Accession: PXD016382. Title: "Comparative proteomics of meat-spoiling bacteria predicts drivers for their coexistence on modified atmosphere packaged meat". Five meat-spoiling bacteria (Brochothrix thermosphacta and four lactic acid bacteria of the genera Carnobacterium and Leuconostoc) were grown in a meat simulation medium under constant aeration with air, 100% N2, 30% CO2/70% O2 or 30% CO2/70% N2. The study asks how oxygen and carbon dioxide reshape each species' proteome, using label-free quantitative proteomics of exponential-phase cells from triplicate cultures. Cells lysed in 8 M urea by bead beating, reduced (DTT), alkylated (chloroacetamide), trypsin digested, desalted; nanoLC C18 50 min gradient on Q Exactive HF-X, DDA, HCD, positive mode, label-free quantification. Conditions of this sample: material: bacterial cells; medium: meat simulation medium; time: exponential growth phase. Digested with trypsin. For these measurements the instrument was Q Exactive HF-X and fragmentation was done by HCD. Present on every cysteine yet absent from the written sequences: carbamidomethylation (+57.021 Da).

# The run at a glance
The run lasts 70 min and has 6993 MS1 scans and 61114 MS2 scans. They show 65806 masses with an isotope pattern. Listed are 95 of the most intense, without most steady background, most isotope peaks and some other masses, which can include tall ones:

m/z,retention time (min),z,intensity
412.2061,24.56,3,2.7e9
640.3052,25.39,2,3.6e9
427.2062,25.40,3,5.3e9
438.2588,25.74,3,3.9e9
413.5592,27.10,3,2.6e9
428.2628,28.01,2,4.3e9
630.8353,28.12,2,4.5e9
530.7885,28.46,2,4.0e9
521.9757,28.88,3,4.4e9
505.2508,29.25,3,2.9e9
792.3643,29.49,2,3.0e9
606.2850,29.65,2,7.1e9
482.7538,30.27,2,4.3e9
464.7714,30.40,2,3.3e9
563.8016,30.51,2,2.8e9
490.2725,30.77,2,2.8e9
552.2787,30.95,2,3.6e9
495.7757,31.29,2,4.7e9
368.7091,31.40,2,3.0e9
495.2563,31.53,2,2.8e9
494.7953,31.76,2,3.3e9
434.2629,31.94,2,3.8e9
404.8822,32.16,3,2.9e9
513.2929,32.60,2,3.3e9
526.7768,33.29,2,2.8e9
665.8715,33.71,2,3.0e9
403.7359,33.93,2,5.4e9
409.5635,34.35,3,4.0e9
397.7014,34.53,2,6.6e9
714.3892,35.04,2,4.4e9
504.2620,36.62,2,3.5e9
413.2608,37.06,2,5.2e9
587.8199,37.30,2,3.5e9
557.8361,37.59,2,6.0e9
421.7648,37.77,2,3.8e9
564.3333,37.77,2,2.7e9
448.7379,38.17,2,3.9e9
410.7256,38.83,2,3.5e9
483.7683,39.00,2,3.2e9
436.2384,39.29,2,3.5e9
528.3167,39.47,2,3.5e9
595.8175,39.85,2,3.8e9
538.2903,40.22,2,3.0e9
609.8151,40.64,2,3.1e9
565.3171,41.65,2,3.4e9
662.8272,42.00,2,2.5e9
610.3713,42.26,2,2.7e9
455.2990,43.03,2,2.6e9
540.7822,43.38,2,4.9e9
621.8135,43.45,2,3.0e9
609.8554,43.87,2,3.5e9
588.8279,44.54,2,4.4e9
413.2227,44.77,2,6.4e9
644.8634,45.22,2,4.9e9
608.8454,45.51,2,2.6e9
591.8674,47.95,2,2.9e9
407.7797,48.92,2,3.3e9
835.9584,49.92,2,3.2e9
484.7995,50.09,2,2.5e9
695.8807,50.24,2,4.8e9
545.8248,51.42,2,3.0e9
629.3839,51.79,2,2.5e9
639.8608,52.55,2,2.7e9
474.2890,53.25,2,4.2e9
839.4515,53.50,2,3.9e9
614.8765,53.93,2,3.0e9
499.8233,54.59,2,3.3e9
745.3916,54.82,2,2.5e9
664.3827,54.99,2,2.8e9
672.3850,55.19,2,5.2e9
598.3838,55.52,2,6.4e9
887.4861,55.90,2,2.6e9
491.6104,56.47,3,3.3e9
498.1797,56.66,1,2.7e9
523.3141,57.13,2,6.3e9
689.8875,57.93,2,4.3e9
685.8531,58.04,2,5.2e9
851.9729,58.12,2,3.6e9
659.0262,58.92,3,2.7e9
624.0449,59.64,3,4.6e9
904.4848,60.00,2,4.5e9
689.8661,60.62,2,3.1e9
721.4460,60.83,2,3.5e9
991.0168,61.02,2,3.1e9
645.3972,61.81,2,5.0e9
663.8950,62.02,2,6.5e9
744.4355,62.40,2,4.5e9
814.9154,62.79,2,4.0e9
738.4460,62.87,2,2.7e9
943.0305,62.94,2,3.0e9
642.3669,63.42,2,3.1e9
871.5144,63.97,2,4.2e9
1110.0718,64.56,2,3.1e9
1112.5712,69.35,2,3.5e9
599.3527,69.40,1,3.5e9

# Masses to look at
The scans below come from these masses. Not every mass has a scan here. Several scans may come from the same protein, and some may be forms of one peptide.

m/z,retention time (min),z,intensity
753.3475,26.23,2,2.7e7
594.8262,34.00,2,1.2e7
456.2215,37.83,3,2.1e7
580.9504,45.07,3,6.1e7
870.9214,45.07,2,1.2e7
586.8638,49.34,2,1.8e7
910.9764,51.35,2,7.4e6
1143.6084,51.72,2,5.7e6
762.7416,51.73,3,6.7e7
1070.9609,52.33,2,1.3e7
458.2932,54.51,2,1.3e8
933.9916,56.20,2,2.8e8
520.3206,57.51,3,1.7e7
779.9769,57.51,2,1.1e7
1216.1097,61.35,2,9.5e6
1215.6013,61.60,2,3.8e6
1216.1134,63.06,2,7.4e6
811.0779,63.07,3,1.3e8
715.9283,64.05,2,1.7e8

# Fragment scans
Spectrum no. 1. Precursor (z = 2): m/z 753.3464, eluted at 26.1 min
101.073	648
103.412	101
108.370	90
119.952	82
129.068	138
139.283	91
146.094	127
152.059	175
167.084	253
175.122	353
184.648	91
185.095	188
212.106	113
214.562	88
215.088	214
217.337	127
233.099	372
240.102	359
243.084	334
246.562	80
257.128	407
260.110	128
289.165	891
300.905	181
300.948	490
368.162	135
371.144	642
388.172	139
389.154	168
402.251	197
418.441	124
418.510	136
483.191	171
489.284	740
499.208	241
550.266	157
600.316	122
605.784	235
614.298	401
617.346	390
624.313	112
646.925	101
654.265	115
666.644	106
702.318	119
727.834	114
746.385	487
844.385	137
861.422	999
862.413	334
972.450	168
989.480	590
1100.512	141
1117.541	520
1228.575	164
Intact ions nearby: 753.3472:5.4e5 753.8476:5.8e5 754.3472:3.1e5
Fragment assignments: 861.422 y7 | 289.165 y2 | 489.284 y4 | 101.073 imm(Q) | 371.144 b3-H2O | 989.480 y8 | 1117.541 y9 | 746.385 y6 | 257.128 internal QQ | 614.298 y10-H2O²⁺ | 617.346 y5 | 233.099 a2 | 175.122 y1 | 243.084 b2-H2O | 499.208 b4-H2O | 402.251 y3 | 972.450 y8-NH3 | 389.154 b3 | 1228.575 y10-NH3 | 550.266 y9-H2O²⁺ | 1100.512 y9-NH3 | 388.172 internal MQQ | 844.385 y7-NH3 | 260.110 internal MQ | 600.316 y5-NH3
Interpretation: EMQQQDEQSINR - 99%
Protein: N-acetyltransferase (CKN69_12700, A0A2R8A1N3)

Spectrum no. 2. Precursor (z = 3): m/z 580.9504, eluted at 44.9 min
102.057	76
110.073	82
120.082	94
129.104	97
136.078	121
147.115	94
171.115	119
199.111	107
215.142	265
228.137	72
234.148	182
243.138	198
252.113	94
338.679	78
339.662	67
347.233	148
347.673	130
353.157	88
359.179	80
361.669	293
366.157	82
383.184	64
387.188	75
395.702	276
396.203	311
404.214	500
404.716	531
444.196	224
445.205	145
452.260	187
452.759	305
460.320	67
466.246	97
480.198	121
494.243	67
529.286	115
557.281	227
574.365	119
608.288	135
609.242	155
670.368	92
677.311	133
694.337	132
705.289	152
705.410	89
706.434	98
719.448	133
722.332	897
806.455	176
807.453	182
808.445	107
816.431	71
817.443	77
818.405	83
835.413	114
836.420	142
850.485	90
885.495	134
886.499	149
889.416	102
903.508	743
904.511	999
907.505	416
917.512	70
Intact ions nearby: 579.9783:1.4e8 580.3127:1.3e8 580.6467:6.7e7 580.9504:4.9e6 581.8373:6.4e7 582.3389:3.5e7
Fragment assignments: 234.148 y2 | 445.205 y7²⁺ | 136.078 imm(Y) | 889.416 y7 | 147.115 y1 | 120.082 imm(F) | 110.073 imm(H)
Interpretation: YGEIFIEPEYEHSK - 60% / anything else - 40%
Protein: Glycine--tRNA ligase alpha subunit (glyQ, A0A2R7ZZY6), if the peptide is right

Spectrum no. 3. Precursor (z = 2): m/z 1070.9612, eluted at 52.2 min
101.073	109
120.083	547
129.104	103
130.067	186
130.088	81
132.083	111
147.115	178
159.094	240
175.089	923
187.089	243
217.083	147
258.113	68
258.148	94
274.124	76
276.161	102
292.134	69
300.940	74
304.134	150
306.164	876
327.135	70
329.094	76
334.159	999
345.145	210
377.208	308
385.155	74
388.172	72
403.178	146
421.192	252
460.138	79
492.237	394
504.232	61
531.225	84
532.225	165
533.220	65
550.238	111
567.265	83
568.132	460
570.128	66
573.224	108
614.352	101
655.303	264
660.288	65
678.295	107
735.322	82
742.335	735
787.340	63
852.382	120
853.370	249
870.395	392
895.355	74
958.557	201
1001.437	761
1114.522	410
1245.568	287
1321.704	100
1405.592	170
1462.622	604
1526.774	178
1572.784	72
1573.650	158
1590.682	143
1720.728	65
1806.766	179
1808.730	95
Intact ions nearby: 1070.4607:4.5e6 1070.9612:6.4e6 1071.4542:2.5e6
Fragment assignments: 334.159 b2 | 306.164 a2 | 1001.437 y8 | 742.335 y6 | 1462.622 y12 | 120.083 imm(F) | 1114.522 y9 | 492.237 y4 | 870.395 y7 | 377.208 y3 | 1245.568 y10 | 655.303 y5 | 421.192 b3 | 853.370 y7-NH3 | 159.094 imm(W) | 345.145 internal SEQ | 1806.766 y15 | 147.115 y1 | 1405.592 y11 | 532.225 b4-H2O | 1573.650 y13-NH3 | 217.083 internal SE | 403.178 b3-H2O | 1590.682 y13 | 852.382 y7-H2O | 550.238 b4 | 101.073 imm(Q) | 678.295 b5 | 129.104 y1-H2O | 276.161 y2 | 258.148 y2-H2O | 531.225 internal WSEQ | 735.322 b6 | 130.088 y1-NH3 | 274.124 internal WS | 895.355 b7 | 327.135 internal SEQ-H2O | 258.113 internal EQ | 660.288 b5-H2O
Interpretation: FWSEQGCMLMQSYDTEK picked at isotope +1 - 99%
Protein: Glycine--tRNA ligase alpha subunit (glyQ, A0A2R7ZZY6)

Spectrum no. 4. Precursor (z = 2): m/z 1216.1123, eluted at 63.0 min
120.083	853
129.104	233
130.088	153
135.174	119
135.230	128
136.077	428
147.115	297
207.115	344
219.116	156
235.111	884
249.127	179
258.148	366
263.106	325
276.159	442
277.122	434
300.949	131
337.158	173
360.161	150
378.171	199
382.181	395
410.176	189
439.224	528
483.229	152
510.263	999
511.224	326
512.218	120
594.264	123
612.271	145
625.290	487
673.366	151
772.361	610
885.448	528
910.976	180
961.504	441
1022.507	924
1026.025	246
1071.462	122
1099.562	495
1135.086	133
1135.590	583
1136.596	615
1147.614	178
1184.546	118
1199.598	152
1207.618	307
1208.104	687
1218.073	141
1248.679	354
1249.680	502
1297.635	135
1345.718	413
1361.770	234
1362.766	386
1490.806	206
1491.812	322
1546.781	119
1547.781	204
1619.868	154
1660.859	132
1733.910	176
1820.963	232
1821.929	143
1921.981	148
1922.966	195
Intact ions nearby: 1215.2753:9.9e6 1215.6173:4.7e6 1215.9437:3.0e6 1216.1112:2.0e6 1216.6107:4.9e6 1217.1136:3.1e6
Fragment assignments: 510.263 y4 | 1022.507 y8 | 235.111 b2 | 120.083 imm(F) | 1136.596 y9 iso1 | 772.361 y6 | 1135.590 y9 | 439.224 y3 | 885.448 y7 | 1249.680 y10 iso1 | 625.290 y5 | 276.159 y2 | 277.122 internal FE | 136.077 imm(Y) | 382.181 b3 | 1362.766 y11 iso1 | 258.148 y2-H2O | 1248.679 y10 | 207.115 a2 | 511.224 b4 | 263.106 internal FD | 1491.812 y12 iso1 | 147.115 y1 | 1361.770 y11 | 129.104 y1-H2O | 1490.806 y12 | 1547.781 b13 iso1 | 378.171 internal FET | 249.127 internal FE-CO | 219.116 internal AF | 130.088 y1-NH3 | 483.229 a4 | 360.161 internal FET-H2O | 612.271 b5 | 594.264 b5-H2O | 1546.781 b13
Interpretation: YAFETSNQELLLHLFDAYEK - 99%
Protein: Glycine--tRNA ligase alpha subunit (glyQ, A0A2R7ZZY6)

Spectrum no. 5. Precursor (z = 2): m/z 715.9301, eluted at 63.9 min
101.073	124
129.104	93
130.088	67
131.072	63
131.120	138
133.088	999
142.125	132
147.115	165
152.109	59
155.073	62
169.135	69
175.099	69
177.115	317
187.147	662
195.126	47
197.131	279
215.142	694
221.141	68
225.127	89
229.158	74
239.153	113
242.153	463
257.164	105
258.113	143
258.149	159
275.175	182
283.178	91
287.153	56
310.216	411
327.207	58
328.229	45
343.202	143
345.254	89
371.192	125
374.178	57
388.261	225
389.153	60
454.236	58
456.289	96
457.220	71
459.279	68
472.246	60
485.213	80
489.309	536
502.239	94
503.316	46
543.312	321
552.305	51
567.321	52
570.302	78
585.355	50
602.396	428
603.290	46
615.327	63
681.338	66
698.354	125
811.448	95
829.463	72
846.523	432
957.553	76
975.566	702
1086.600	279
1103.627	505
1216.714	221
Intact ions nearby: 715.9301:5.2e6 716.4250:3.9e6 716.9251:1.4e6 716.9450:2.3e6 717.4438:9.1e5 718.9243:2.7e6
Fragment assignments: 975.566 y8 | 215.142 b2 | 187.147 a2 | 489.309 y4 | 1103.627 y9 | 242.153 internal IQ | 846.523 y7 | 602.396 y5 | 310.216 b3-H2O | 543.312 y9-H2O²⁺ | 197.131 b2-H2O | 1086.600 y9-NH3 | 388.261 y3 | 1216.714 y10 | 275.175 y2 | 147.115 y1 | 258.149 y2-NH3 | 343.202 internal TIQ | 258.113 internal QE | 101.073 imm(Q) | 257.164 y2-H2O | 456.289 b4 | 811.448 b7-H2O | 502.239 internal IQEM | 129.104 y1-H2O | 957.553 y8-H2O | 829.463 b7 | 130.088 y1-NH3 | 472.246 internal TIQE | 389.153 internal QEM | 374.178 internal EMI | 567.321 b5-H2O | 328.229 b3
Interpretation: LTIQEMILTLQK - 99%
Protein: Glycine--tRNA ligase alpha subunit (glyQ, A0A2R7ZZY6)

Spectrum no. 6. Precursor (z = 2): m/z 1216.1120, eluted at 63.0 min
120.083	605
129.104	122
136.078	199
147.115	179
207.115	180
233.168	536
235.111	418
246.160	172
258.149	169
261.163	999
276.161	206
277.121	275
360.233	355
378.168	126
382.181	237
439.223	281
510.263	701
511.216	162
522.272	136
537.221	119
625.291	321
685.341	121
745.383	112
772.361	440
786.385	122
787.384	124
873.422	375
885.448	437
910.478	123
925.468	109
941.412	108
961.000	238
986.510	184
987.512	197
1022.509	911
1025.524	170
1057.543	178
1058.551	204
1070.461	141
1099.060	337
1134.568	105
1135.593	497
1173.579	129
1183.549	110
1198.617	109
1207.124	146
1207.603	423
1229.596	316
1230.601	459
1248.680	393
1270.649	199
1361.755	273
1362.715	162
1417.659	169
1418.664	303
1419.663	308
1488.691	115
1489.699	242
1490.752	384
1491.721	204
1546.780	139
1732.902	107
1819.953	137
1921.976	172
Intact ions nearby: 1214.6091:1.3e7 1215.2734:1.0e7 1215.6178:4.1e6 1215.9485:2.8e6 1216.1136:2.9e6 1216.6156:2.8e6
The same precursor as scan 4 and at about the same time. Recurring here: that scan's y4, y5, y6, y7, y8, y9, y10 and y11.
Fragment assignments: 261.163 internal LF | 1022.509 y8 | 510.263 y4 | 120.083 imm(F) | 233.168 internal LF-CO | 1135.593 y9 | 772.361 y6 | 885.448 y7 | 1207.603 precursor-NH3²⁺ | 235.111 b2 | 1248.680 y10 | 1099.060 y18²⁺ | 625.291 y5 | 439.223 y3 | 277.121 internal FE | 1361.755 y11 | 961.000 y16²⁺ | 382.181 b3 | 276.161 y2 | 136.078 imm(Y) | 207.115 a2 | 147.115 y1 | 1921.976 b16 | 1025.524 y17²⁺ | 258.149 y2-H2O | 1070.461 b9 | 1546.780 b13 | 1819.953 y15 | 378.168 internal FET | 910.478 y15²⁺ | 129.104 y1-H2O | 1183.549 b10 | 941.412 b8 | 1732.902 y14 | 1134.568 y19²⁺
Interpretation: YAFETSNQELLLHLFDAYEK - 99%
Protein: Glycine--tRNA ligase alpha subunit (glyQ, A0A2R7ZZY6)

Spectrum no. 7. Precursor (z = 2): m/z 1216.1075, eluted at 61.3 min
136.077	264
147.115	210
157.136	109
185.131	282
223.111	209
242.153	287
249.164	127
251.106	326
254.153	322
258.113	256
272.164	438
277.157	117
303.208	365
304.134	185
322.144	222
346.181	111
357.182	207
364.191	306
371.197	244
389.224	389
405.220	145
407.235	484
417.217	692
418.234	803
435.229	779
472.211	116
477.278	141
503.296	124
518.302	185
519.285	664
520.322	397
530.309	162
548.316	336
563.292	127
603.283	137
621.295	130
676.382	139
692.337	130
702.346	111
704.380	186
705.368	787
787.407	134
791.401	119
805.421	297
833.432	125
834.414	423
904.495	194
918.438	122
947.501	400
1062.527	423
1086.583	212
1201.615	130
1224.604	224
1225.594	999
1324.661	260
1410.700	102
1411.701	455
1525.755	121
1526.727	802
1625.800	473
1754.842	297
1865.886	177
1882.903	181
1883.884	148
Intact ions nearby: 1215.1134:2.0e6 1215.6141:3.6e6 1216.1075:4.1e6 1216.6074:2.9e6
Fragment assignments: 1225.594 y10 | 418.234 y4 | 1526.727 y13 | 705.368 y6 | 435.229 b4 | 417.217 b4-H2O | 519.285 y5 | 407.235 a4 | 1625.800 y14 | 1411.701 y12 | 272.164 b3 | 1062.527 y9 | 834.414 y7 | 947.501 y8 | 520.322 a5 | 303.208 y3 | 548.316 b5 | 251.106 internal SY | 254.153 b3-H2O | 364.191 internal SYI | 1754.842 y15 | 805.421 b7 | 242.153 internal IQ | 185.131 b2 | 136.077 imm(Y) | 1324.661 y11 | 258.113 internal QE | 371.197 internal IQE | 322.144 internal ASY | 147.115 y1 | 223.111 internal SY-CO | 357.182 internal QEV | 904.495 b8 | 304.134 internal ASY-H2O | 1882.903 y16 | 1865.886 y16-NH3 | 530.309 b5-H2O | 405.220 internal YIQ | 676.382 b6 | 787.407 b7-H2O | 249.164 internal YI-CO | 277.157 internal YI | 472.211 internal QEVD | 346.181 internal SYI-H2O | 157.136 a2
Interpretation: LASYIQEVDSVYDLEWTN(+0.98)GVK picked at isotope +1 - 90%
Protein: Glycine--tRNA ligase alpha subunit (glyQ, A0A2R7ZZY6)

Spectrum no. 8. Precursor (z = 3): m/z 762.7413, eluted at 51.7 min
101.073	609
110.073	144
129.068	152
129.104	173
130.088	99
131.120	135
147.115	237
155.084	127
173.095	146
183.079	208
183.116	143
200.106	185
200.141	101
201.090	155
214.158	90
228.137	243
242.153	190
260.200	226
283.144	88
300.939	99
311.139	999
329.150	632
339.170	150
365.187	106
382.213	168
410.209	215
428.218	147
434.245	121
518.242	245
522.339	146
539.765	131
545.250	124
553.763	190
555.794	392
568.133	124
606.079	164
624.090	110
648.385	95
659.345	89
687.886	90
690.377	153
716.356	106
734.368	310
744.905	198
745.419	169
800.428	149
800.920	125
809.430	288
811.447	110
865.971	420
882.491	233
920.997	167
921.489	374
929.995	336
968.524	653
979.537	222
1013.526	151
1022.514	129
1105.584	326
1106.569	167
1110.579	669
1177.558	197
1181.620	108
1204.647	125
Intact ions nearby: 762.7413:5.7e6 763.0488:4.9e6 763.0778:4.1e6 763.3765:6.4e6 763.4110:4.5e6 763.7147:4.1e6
Fragment assignments: 311.139 b3-H2O | 968.524 y8 | 329.150 b3 | 101.073 imm(Q) | 865.971 y15²⁺ | 921.489 y16-NH3²⁺ | 929.995 y16²⁺ | 1105.584 y9 | 809.430 y14²⁺ | 228.137 internal QV | 147.115 y1 | 260.200 y2 | 979.537 y17²⁺ | 410.209 b4-H2O | 183.079 b2-H2O | 744.905 y13²⁺ | 242.153 internal QI | 200.106 internal AQ | 129.104 y1-H2O | 920.997 y16-H2O²⁺ | 201.090 b2 | 800.428 y6 | 428.218 b4 | 173.095 a2 | 522.339 y4 | 110.073 imm(H) | 800.920 y14-NH3²⁺ | 1204.647 y10 | 1181.620 b11 | 200.141 internal QV-CO | 130.088 y1-NH3 | 214.158 internal QI-CO | 687.886 y12²⁺
Interpretation: EAQVQIENGLVHPAYDYVLK - 99%
Protein: Glycine--tRNA ligase alpha subunit (glyQ, A0A2R7ZZY6)
Probable co-eluting peptide: ANSGHPGLPMGAAPM(+15.99)AYTLWTK (3+), giving 434.245 y3 | 648.385 y5 | 734.368 b8 | 811.447 y6

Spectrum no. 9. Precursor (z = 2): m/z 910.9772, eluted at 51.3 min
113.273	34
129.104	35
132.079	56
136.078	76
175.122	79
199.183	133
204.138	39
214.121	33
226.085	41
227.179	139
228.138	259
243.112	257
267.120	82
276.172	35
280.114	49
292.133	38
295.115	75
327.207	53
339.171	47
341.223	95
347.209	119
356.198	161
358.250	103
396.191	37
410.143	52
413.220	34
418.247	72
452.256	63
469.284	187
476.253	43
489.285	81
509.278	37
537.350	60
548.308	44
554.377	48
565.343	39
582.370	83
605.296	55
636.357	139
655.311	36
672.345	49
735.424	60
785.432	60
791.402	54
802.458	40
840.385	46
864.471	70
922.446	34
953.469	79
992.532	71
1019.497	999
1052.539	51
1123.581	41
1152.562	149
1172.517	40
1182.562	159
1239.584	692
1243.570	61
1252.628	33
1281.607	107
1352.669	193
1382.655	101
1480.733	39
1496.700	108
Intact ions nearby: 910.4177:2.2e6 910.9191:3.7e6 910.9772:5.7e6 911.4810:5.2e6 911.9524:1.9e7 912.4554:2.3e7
Fragment assignments: 1019.497 y9 | 1239.584 y11 | 243.112 internal NQ | 1352.669 y12 | 469.284 b4 | 356.198 internal LNQ | 1182.562 y10 | 227.179 b2 | 199.183 a2 | 347.209 y3 | 341.223 b3 | 582.370 b5 | 175.122 y1 | 136.078 imm(Y) | 452.256 b4-NH3 | 785.432 b7-NH3 | 605.296 y5 | 791.402 y7 | 554.377 a5 | 476.253 y4 | 802.458 b7 | 565.343 b5-NH3 | 1480.733 y13 | 413.220 internal NQLG | 922.446 y8
Interpretation: LLNQLGYPMSVEETAR - 99%
Protein: N-acetyltransferase (CKN69_12700, A0A2R8A1N3)
Probable co-eluting peptide: INVNTECQEVFAAATR (2+), giving 228.138 b2 | 276.172 y2 | 327.207 b3 | 418.247 y4 | 489.285 y5 | 636.357 y6 | 735.424 y7 | 864.471 y8 | 992.532 y9 | 1152.562 y10 | 1281.607 y11 | 1382.655 y12 | 1496.700 y13

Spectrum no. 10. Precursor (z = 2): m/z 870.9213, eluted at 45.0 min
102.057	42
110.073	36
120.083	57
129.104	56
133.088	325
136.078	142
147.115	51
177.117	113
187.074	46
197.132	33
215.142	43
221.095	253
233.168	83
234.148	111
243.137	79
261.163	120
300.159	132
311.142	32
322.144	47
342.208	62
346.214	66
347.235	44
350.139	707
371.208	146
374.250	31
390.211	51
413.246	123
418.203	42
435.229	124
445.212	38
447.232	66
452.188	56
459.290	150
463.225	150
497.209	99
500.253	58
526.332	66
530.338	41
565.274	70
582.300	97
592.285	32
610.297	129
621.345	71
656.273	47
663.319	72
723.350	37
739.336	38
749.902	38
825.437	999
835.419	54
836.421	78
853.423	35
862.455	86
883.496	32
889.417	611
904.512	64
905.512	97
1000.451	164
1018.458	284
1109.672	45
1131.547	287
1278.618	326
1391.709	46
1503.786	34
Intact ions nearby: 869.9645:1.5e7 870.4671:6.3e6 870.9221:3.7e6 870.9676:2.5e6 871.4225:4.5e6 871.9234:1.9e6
Fragment assignments: 350.139 b3 | 889.417 y7 | 1278.618 y10 | 1131.547 y9 | 1018.458 y8 | 221.095 b2 | 1000.451 y8-H2O | 463.225 b4 | 371.208 y3 | 136.078 imm(Y) | 300.159 internal GEI | 610.297 b5 | 435.229 a4 | 261.163 internal IF | 234.148 y2 | 582.300 a5 | 233.168 internal IF-CO | 243.137 internal EI | 663.319 y5 | 447.232 internal GEIF | 500.253 y4 | 120.083 imm(F) | 129.104 y1-H2O | 390.211 internal EIF | 147.115 y1 | 322.144 a3 | 656.273 internal PEYEH | 187.074 internal GE | 1391.709 y11 | 215.142 internal EI-CO | 102.057 imm(E) | 445.212 y7²⁺ | 110.073 imm(H) | 592.285 b5-H2O | 374.250 internal IFI
Interpretation: YGEIFIEPEYEHSK - 99%
Protein: Glycine--tRNA ligase alpha subunit (glyQ, A0A2R7ZZY6)

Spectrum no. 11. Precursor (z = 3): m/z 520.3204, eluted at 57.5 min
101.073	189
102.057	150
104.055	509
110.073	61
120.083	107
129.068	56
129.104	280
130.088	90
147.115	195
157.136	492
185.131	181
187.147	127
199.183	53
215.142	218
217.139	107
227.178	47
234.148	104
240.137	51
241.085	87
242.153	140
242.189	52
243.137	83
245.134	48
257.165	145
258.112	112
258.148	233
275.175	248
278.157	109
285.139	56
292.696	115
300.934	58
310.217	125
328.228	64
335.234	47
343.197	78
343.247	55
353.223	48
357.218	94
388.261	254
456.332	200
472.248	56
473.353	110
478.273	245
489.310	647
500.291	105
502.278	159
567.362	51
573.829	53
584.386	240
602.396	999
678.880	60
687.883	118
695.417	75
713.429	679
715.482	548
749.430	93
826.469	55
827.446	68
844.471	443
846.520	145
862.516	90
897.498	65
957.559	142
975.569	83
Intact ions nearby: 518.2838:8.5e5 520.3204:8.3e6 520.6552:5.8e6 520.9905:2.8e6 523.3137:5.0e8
Relative to scan 5, the neutral mass is about 128.09 Da heavier. The peaks in common include scan 5's y1, y2, y3, y4, y5, y7 and y8. Moved by the same mass: that scan's b4 to 584.386 (b5 here), b7 to 957.559 (b8 here).
Fragment assignments: 602.396 y5 | 713.429 b6 | 489.310 y4 | 715.482 y6 | 104.055 imm(M) | 844.471 b7 | 129.104 y1-H2O | 388.261 y3 | 275.175 y2 | 584.386 b5 | 258.148 y2-NH3 | 215.142 internal LT | 147.115 y1 | 101.073 imm(Q) | 102.057 imm(E) | 257.165 y2-H2O | 846.520 y7 | 957.559 b8 | 242.153 internal IQ | 187.147 internal LT-CO | 310.217 internal LTI-H2O | 292.696 b5²⁺ | 258.112 internal QE | 217.139 internal MI-CO | 357.218 b6²⁺ | 130.088 y1-NH3 | 975.569 y8 | 695.417 b6-H2O | 827.446 b7-NH3 | 328.228 internal LTI | 472.248 internal TIQE | 826.469 b7-H2O | 199.183 internal IL-CO | 242.189 b2 | 567.362 b5-NH3 | 245.134 internal MI | 227.178 internal IL
Interpretation: KLTIQEMILTLQK - 99%
Protein: Glycine--tRNA ligase alpha subunit (glyQ, A0A2R7ZZY6)

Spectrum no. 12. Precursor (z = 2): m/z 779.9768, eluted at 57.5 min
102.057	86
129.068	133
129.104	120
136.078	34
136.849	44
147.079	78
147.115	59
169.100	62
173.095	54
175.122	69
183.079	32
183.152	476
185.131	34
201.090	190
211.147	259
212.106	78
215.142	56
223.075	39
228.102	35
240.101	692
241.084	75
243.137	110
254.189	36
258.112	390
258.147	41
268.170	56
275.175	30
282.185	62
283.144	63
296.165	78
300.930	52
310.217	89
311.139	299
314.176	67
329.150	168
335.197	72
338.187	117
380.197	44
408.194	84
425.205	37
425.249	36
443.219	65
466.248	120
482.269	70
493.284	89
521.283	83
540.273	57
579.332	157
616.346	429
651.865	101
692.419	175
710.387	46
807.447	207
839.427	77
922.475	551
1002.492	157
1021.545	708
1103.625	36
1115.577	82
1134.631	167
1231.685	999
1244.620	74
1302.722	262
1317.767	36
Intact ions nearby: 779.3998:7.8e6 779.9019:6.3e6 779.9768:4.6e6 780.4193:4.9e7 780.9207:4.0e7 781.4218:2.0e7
Fragment assignments: none
Interpretation: unidentified

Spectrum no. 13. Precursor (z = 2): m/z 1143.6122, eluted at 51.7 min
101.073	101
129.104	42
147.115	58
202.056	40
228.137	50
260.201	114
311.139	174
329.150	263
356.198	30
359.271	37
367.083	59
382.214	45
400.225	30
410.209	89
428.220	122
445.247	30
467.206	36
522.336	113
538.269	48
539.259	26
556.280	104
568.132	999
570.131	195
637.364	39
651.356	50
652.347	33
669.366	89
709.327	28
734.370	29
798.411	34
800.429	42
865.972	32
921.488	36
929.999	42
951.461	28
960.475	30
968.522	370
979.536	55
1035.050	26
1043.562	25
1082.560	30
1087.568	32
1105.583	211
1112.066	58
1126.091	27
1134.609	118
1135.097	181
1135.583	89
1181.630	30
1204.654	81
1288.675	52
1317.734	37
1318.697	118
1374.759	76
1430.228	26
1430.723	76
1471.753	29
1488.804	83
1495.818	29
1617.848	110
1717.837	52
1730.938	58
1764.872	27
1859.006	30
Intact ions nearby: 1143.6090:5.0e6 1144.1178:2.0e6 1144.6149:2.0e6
The same neutral mass as scan 8, at another charge and at about the same time. Shared peaks include scan 8's y4, y6, y8, y9, y10, y15²⁺, y16²⁺ and y17²⁺.
Fragment assignments: 968.522 y8 | 329.150 b3 | 1105.583 y9 | 1135.097 precursor-NH3²⁺ | 311.139 b3-H2O | 428.220 b4 | 1134.609 precursor-H2O²⁺ | 1318.697 b12 | 260.201 y2 | 522.336 y4 | 1617.848 y14 | 556.280 b5 | 101.073 imm(Q) | 410.209 b4-H2O | 669.366 b6 | 1488.804 y13 | 1204.654 y10 | 1374.759 y12 | 147.115 y1 | 1730.938 y15 | 979.536 y17²⁺ | 651.356 b6-H2O | 228.137 internal QV | 538.269 b5-H2O | 800.429 y6 | 129.104 y1-H2O | 929.999 y16²⁺ | 637.364 y5 | 1317.734 y11 | 359.271 y3 | 921.488 y16-NH3²⁺ | 798.411 b7 | 1087.568 y9-H2O | 865.972 y15²⁺ | 1082.560 b10 | 1859.006 y16 | 400.225 a4 | 356.198 internal QVQ | 1181.630 b11 | 951.461 b9-H2O | 709.327 internal PAYDYV | 1764.872 b16 | 539.259 b5-NH3 | 1035.050 y18-NH3²⁺ | 1043.562 y18²⁺
Interpretation: EAQVQIENGLVHPAYDYVLK - 99%
Protein: Glycine--tRNA ligase alpha subunit (glyQ, A0A2R7ZZY6)

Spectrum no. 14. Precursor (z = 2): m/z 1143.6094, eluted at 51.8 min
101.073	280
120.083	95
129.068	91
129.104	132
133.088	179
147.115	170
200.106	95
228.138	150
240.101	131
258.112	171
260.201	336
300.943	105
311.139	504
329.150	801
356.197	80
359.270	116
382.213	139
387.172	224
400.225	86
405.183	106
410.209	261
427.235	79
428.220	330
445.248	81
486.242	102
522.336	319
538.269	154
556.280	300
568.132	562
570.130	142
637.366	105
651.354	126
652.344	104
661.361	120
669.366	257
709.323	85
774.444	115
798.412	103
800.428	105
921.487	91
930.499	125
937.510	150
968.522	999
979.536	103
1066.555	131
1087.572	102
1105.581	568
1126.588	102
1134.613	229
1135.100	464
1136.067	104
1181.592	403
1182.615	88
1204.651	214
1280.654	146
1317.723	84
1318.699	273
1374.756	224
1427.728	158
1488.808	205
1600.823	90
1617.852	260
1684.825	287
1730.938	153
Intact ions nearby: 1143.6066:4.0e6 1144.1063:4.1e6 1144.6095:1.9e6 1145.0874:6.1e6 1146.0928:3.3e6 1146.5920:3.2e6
The same neutral mass as scan 8, at another charge and at about the same time. Recurring here: scan 8's y1, y2, y4, y6, y8, y9, y10 and y17²⁺.
Fragment assignments: 968.522 y8 | 329.150 b3 | 1105.581 y9 | 311.139 b3-H2O | 1135.100 precursor-NH3²⁺ | 260.201 y2 | 428.220 b4 | 522.336 y4 | 556.280 b5 | 101.073 imm(Q) | 1318.699 b12 | 410.209 b4-H2O | 1617.852 y14 | 669.366 b6 | 1134.613 precursor-H2O²⁺ | 1374.756 y12 | 1204.651 y10 | 1488.808 y13 | 147.115 y1 | 538.269 b5-H2O | 1730.938 y15 | 228.138 internal QV | 129.104 y1-H2O | 651.354 b6-H2O | 359.270 y3 | 637.366 y5 | 800.428 y6 | 652.344 b6-NH3 | 979.536 y17²⁺ | 798.412 b7 | 1087.572 y9-H2O | 200.106 internal AQ | 921.487 y16-NH3²⁺ | 1600.823 y14-NH3 | 400.225 a4 | 356.197 internal QVQ | 427.235 internal AQVQ
Interpretation: EAQVQIENGLVHPAYDYVLK - 95%
Protein: Glycine--tRNA ligase alpha subunit (glyQ, A0A2R7ZZY6)

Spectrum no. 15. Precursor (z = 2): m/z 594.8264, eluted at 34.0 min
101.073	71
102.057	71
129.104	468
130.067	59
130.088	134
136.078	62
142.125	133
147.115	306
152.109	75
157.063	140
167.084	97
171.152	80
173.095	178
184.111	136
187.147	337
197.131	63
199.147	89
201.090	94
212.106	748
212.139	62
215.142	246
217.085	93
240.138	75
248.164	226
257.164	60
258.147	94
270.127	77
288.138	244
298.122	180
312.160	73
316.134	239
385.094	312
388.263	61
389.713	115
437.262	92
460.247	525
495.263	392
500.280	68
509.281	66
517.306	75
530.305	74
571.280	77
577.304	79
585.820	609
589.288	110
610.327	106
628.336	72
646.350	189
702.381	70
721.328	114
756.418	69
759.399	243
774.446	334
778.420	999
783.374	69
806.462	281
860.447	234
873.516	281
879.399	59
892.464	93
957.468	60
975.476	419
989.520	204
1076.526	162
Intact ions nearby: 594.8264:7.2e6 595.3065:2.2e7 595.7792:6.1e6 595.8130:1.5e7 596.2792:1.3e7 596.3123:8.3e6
Fragment assignments: 585.820 precursor-H2O²⁺ | 129.104 y1-H2O | 774.446 y6 | 147.115 y1 | 873.516 y7 | 288.138 a2 | 316.134 b2 | 646.350 y5 | 298.122 b2-H2O | 130.088 y1-NH3 | 258.147 y2-NH3 | 437.262 y7²⁺ | 517.306 y4 | 530.305 y8²⁺ | 628.336 y5-H2O | 102.057 a1 | 101.073 imm(Q) | 783.374 b6-H2O | 500.280 y4-NH3 | 388.263 y3 | 257.164 y2-H2O
Interpretation: EWVKEELQK - 99%
Protein: Uncharacterized protein (MX635_04775, A0AAW8RBT1)

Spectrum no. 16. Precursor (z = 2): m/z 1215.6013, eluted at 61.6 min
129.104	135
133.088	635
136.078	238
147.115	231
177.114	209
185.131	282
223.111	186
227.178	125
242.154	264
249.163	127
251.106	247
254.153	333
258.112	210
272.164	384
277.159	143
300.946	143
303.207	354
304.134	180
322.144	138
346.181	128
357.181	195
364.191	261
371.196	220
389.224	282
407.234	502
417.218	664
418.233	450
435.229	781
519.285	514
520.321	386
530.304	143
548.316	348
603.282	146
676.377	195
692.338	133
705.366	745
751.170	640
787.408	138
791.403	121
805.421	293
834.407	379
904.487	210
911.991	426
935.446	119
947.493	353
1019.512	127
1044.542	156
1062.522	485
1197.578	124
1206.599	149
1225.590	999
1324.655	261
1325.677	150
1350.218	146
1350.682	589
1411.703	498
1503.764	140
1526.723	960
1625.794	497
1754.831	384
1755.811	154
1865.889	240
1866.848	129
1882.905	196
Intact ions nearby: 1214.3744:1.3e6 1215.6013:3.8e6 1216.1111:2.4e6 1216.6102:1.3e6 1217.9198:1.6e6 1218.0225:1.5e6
Fragment assignments: 1225.590 y10 | 1526.723 y13 | 435.229 b4 | 705.366 y6 | 417.218 b4-H2O | 1350.682 b12-H2O | 519.285 y5 | 407.234 a4 | 1411.703 y12 | 1625.794 y14 | 1062.522 y9 | 418.233 y4 | 520.321 a5 | 1754.831 y15 | 272.164 b3 | 834.407 y7 | 303.207 y3 | 947.493 y8 | 548.316 b5 | 254.153 b3-H2O | 805.421 b7 | 185.131 b2 | 242.154 internal IQ | 1324.655 y11 | 364.191 internal SYI | 251.106 internal SY | 1865.889 y16-NH3 | 136.078 imm(Y) | 147.115 y1 | 371.196 internal IQE | 258.112 internal QE | 904.487 b8 | 1882.905 y16 | 676.377 b6 | 357.181 internal QEV | 223.111 internal SY-CO | 304.134 internal ASY-H2O | 1206.599 precursor-H2O²⁺ | 277.159 internal YI | 530.304 b5-H2O | 787.408 b7-H2O | 322.144 internal ASY | 129.104 y1-H2O | 346.181 internal SYI-H2O | 1019.512 b9 | 249.163 internal YI-CO
Interpretation: LASYIQEVDSVYDLEWTN(+0.98)GVK - 99%
Protein: Glycine--tRNA ligase alpha subunit (glyQ, A0A2R7ZZY6)

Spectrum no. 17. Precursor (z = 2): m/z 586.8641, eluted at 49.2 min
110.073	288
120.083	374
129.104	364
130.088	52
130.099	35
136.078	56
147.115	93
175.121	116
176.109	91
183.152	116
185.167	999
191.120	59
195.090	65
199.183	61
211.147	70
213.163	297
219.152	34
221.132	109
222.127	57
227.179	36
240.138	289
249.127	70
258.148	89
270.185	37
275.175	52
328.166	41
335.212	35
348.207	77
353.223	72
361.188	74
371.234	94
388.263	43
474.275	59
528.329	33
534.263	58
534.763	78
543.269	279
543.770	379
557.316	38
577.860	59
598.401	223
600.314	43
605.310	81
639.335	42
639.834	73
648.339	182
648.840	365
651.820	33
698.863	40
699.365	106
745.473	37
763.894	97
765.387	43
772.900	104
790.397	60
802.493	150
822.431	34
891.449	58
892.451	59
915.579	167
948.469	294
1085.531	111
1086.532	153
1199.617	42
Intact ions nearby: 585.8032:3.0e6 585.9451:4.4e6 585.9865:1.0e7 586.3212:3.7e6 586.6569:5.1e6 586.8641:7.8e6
Fragment assignments: 120.083 imm(F) | 129.104 y1-H2O | 240.138 b2-H2O | 598.401 y5 | 915.579 y8 | 802.493 y7 | 371.234 b3 | 147.115 y1 | 258.148 b2 | 353.223 b3-H2O | 577.860 precursor-H2O²⁺ | 130.088 y1-NH3 | 275.175 y2 | 388.263 y3 | 557.316 b5-H2O | 745.473 y6
Interpretation: EKLGFPLLQK - 99%
Protein: Glycine--tRNA ligase alpha subunit (glyQ, A0A2R7ZZY6)
Probable co-eluting peptide: LVFTPLHGTGQMLGER (3+), giving 175.121 y1 | 213.163 b2 | 361.188 y3 | 474.275 y4 | 790.397 y7 | 891.449 y8 | 948.469 y9 | 1085.531 y10

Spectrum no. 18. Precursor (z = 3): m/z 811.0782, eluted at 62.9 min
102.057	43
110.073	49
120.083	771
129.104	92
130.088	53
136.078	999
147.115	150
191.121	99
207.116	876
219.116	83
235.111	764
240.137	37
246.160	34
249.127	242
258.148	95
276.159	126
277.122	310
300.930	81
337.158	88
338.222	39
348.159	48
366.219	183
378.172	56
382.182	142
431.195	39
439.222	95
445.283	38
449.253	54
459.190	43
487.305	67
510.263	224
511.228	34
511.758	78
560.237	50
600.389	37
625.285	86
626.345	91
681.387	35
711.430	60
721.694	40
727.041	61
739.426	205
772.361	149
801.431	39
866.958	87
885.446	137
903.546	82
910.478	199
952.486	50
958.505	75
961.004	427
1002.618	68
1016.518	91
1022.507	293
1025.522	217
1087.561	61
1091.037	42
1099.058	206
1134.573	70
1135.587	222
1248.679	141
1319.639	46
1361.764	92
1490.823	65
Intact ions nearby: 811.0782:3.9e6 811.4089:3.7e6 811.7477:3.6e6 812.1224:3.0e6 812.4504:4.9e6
Same neutral mass as scan 4, in a different charge state and at about the same time. The peaks in common include that scan's y5, y6, y7, y8, y9, y10, y11 and y12.
Fragment assignments: 136.078 imm(Y) | 207.116 a2 | 120.083 imm(F) | 235.111 b2 | 961.004 y16²⁺ | 277.122 internal FE | 1022.507 y8 | 249.127 internal FE-CO | 510.263 y4 | 1135.587 y9 | 1025.522 y17²⁺ | 1099.058 y18²⁺ | 910.478 y15²⁺ | 147.115 y1 | 772.361 y6 | 382.182 b3 | 1248.679 y10 | 885.446 y7 | 276.159 y2 | 191.121 internal AF-CO | 258.148 y2-H2O | 439.222 y3 | 1361.764 y11 | 129.104 y1-H2O | 1016.518 y17-H2O²⁺ | 866.958 y14²⁺ | 625.285 y5 | 219.116 internal AF | 511.758 y8²⁺ | 1134.573 y19²⁺ | 1490.823 y12 | 378.172 y6-NH3²⁺ | 130.088 y1-NH3 | 952.486 y16-NH3²⁺ | 110.073 imm(H) | 348.159 internal AFE | 102.057 imm(E) | 459.190 internal SNQE | 801.431 y13-NH3²⁺ | 431.195 internal TSNQ | 681.387 y11²⁺ | 511.228 b4
Interpretation: YAFETSNQELLLHLFDAYEK - 99%
Protein: Glycine--tRNA ligase alpha subunit (glyQ, A0A2R7ZZY6)

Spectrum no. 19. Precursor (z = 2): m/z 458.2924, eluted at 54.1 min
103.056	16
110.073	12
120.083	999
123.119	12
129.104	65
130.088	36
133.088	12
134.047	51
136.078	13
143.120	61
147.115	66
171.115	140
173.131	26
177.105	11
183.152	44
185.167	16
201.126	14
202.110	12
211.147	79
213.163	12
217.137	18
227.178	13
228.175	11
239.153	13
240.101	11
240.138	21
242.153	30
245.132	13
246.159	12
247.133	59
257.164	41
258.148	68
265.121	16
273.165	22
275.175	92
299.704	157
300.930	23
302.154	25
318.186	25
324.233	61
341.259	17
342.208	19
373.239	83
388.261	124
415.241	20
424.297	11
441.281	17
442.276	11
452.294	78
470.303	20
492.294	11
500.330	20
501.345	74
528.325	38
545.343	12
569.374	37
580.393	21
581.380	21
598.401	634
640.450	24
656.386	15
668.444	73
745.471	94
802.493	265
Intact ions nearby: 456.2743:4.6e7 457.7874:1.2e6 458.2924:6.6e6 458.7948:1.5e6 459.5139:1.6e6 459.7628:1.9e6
Relative to scan 17, the neutral mass is about 257.14 Da lighter. Shared peaks include that scan's y1, y2, y3, y5, y6 and y7.
Fragment assignments: 120.083 imm(F) | 598.401 y5 | 802.493 y7 | 299.704 y5²⁺ | 171.115 b2 | 388.261 y3 | 745.471 y6 | 275.175 y2 | 373.239 y6²⁺ | 211.147 internal PL | 452.294 internal PLLQ | 501.345 y4 | 258.148 y2-NH3 | 147.115 y1 | 129.104 y1-H2O | 324.233 internal PLL | 143.120 a2 | 183.152 internal PL-CO | 257.164 y2-H2O | 528.325 b5 | 130.088 y1-NH3 | 242.153 internal LQ | 302.154 internal GFP | 318.186 b3 | 415.241 b4 | 500.330 a5 | 217.137 internal FP-CO | 245.132 internal FP | 227.178 internal LL
Interpretation: LGFPLLQK - 99%
Protein: Glycine--tRNA ligase alpha subunit (glyQ, A0A2R7ZZY6)

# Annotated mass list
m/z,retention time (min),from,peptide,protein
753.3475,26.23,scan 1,EMQQQDEQSINR,N-acetyltransferase (A0A2R8A1N3)
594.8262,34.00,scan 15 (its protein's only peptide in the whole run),EWVKEELQK,Uncharacterized protein (A0AAW8RBT1) (rests on one peptide)
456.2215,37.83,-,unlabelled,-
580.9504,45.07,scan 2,YGEIFIEPEYEHSK (uncertain),"glyQ, if the peptide is right"
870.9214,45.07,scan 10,YGEIFIEPEYEHSK,glyQ
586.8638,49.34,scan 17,EKLGFPLLQK,glyQ
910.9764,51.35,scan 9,LLNQLGYPMSVEETAR,N-acetyltransferase (A0A2R8A1N3)
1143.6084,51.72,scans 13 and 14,EAQVQIENGLVHPAYDYVLK,glyQ
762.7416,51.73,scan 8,EAQVQIENGLVHPAYDYVLK,glyQ
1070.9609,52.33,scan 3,FWSEQGCMLMQSYDTEK picked at isotope +1,glyQ
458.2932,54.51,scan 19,LGFPLLQK,glyQ
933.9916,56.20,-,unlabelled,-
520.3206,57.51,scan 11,KLTIQEMILTLQK,glyQ
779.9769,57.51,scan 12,unlabelled,-
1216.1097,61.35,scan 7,LASYIQEVDSVYDLEWTN(+0.98)GVK picked at isotope +1,glyQ
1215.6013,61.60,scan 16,LASYIQEVDSVYDLEWTN(+0.98)GVK,glyQ
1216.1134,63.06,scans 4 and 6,YAFETSNQELLLHLFDAYEK,glyQ
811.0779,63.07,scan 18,YAFETSNQELLLHLFDAYEK,glyQ
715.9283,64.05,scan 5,LTIQEMILTLQK,glyQ

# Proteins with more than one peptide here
- Scans 1 and 9: 2 peptides of N-acetyltransferase (CKN69_12700, A0A2R8A1N3). These scans cover residues 5-32 of its 144 residues.
- Scans 3, 4, 5, 6, 7, 8, 10, 11, 13, 14, 16, 17, 18 and 19: 9 peptides of Glycine--tRNA ligase alpha subunit (glyQ, A0A2R7ZZY6). These scans cover residues 4-33, 168-242 and 284-293 of its 300 residues. Scan 2 may belong here too.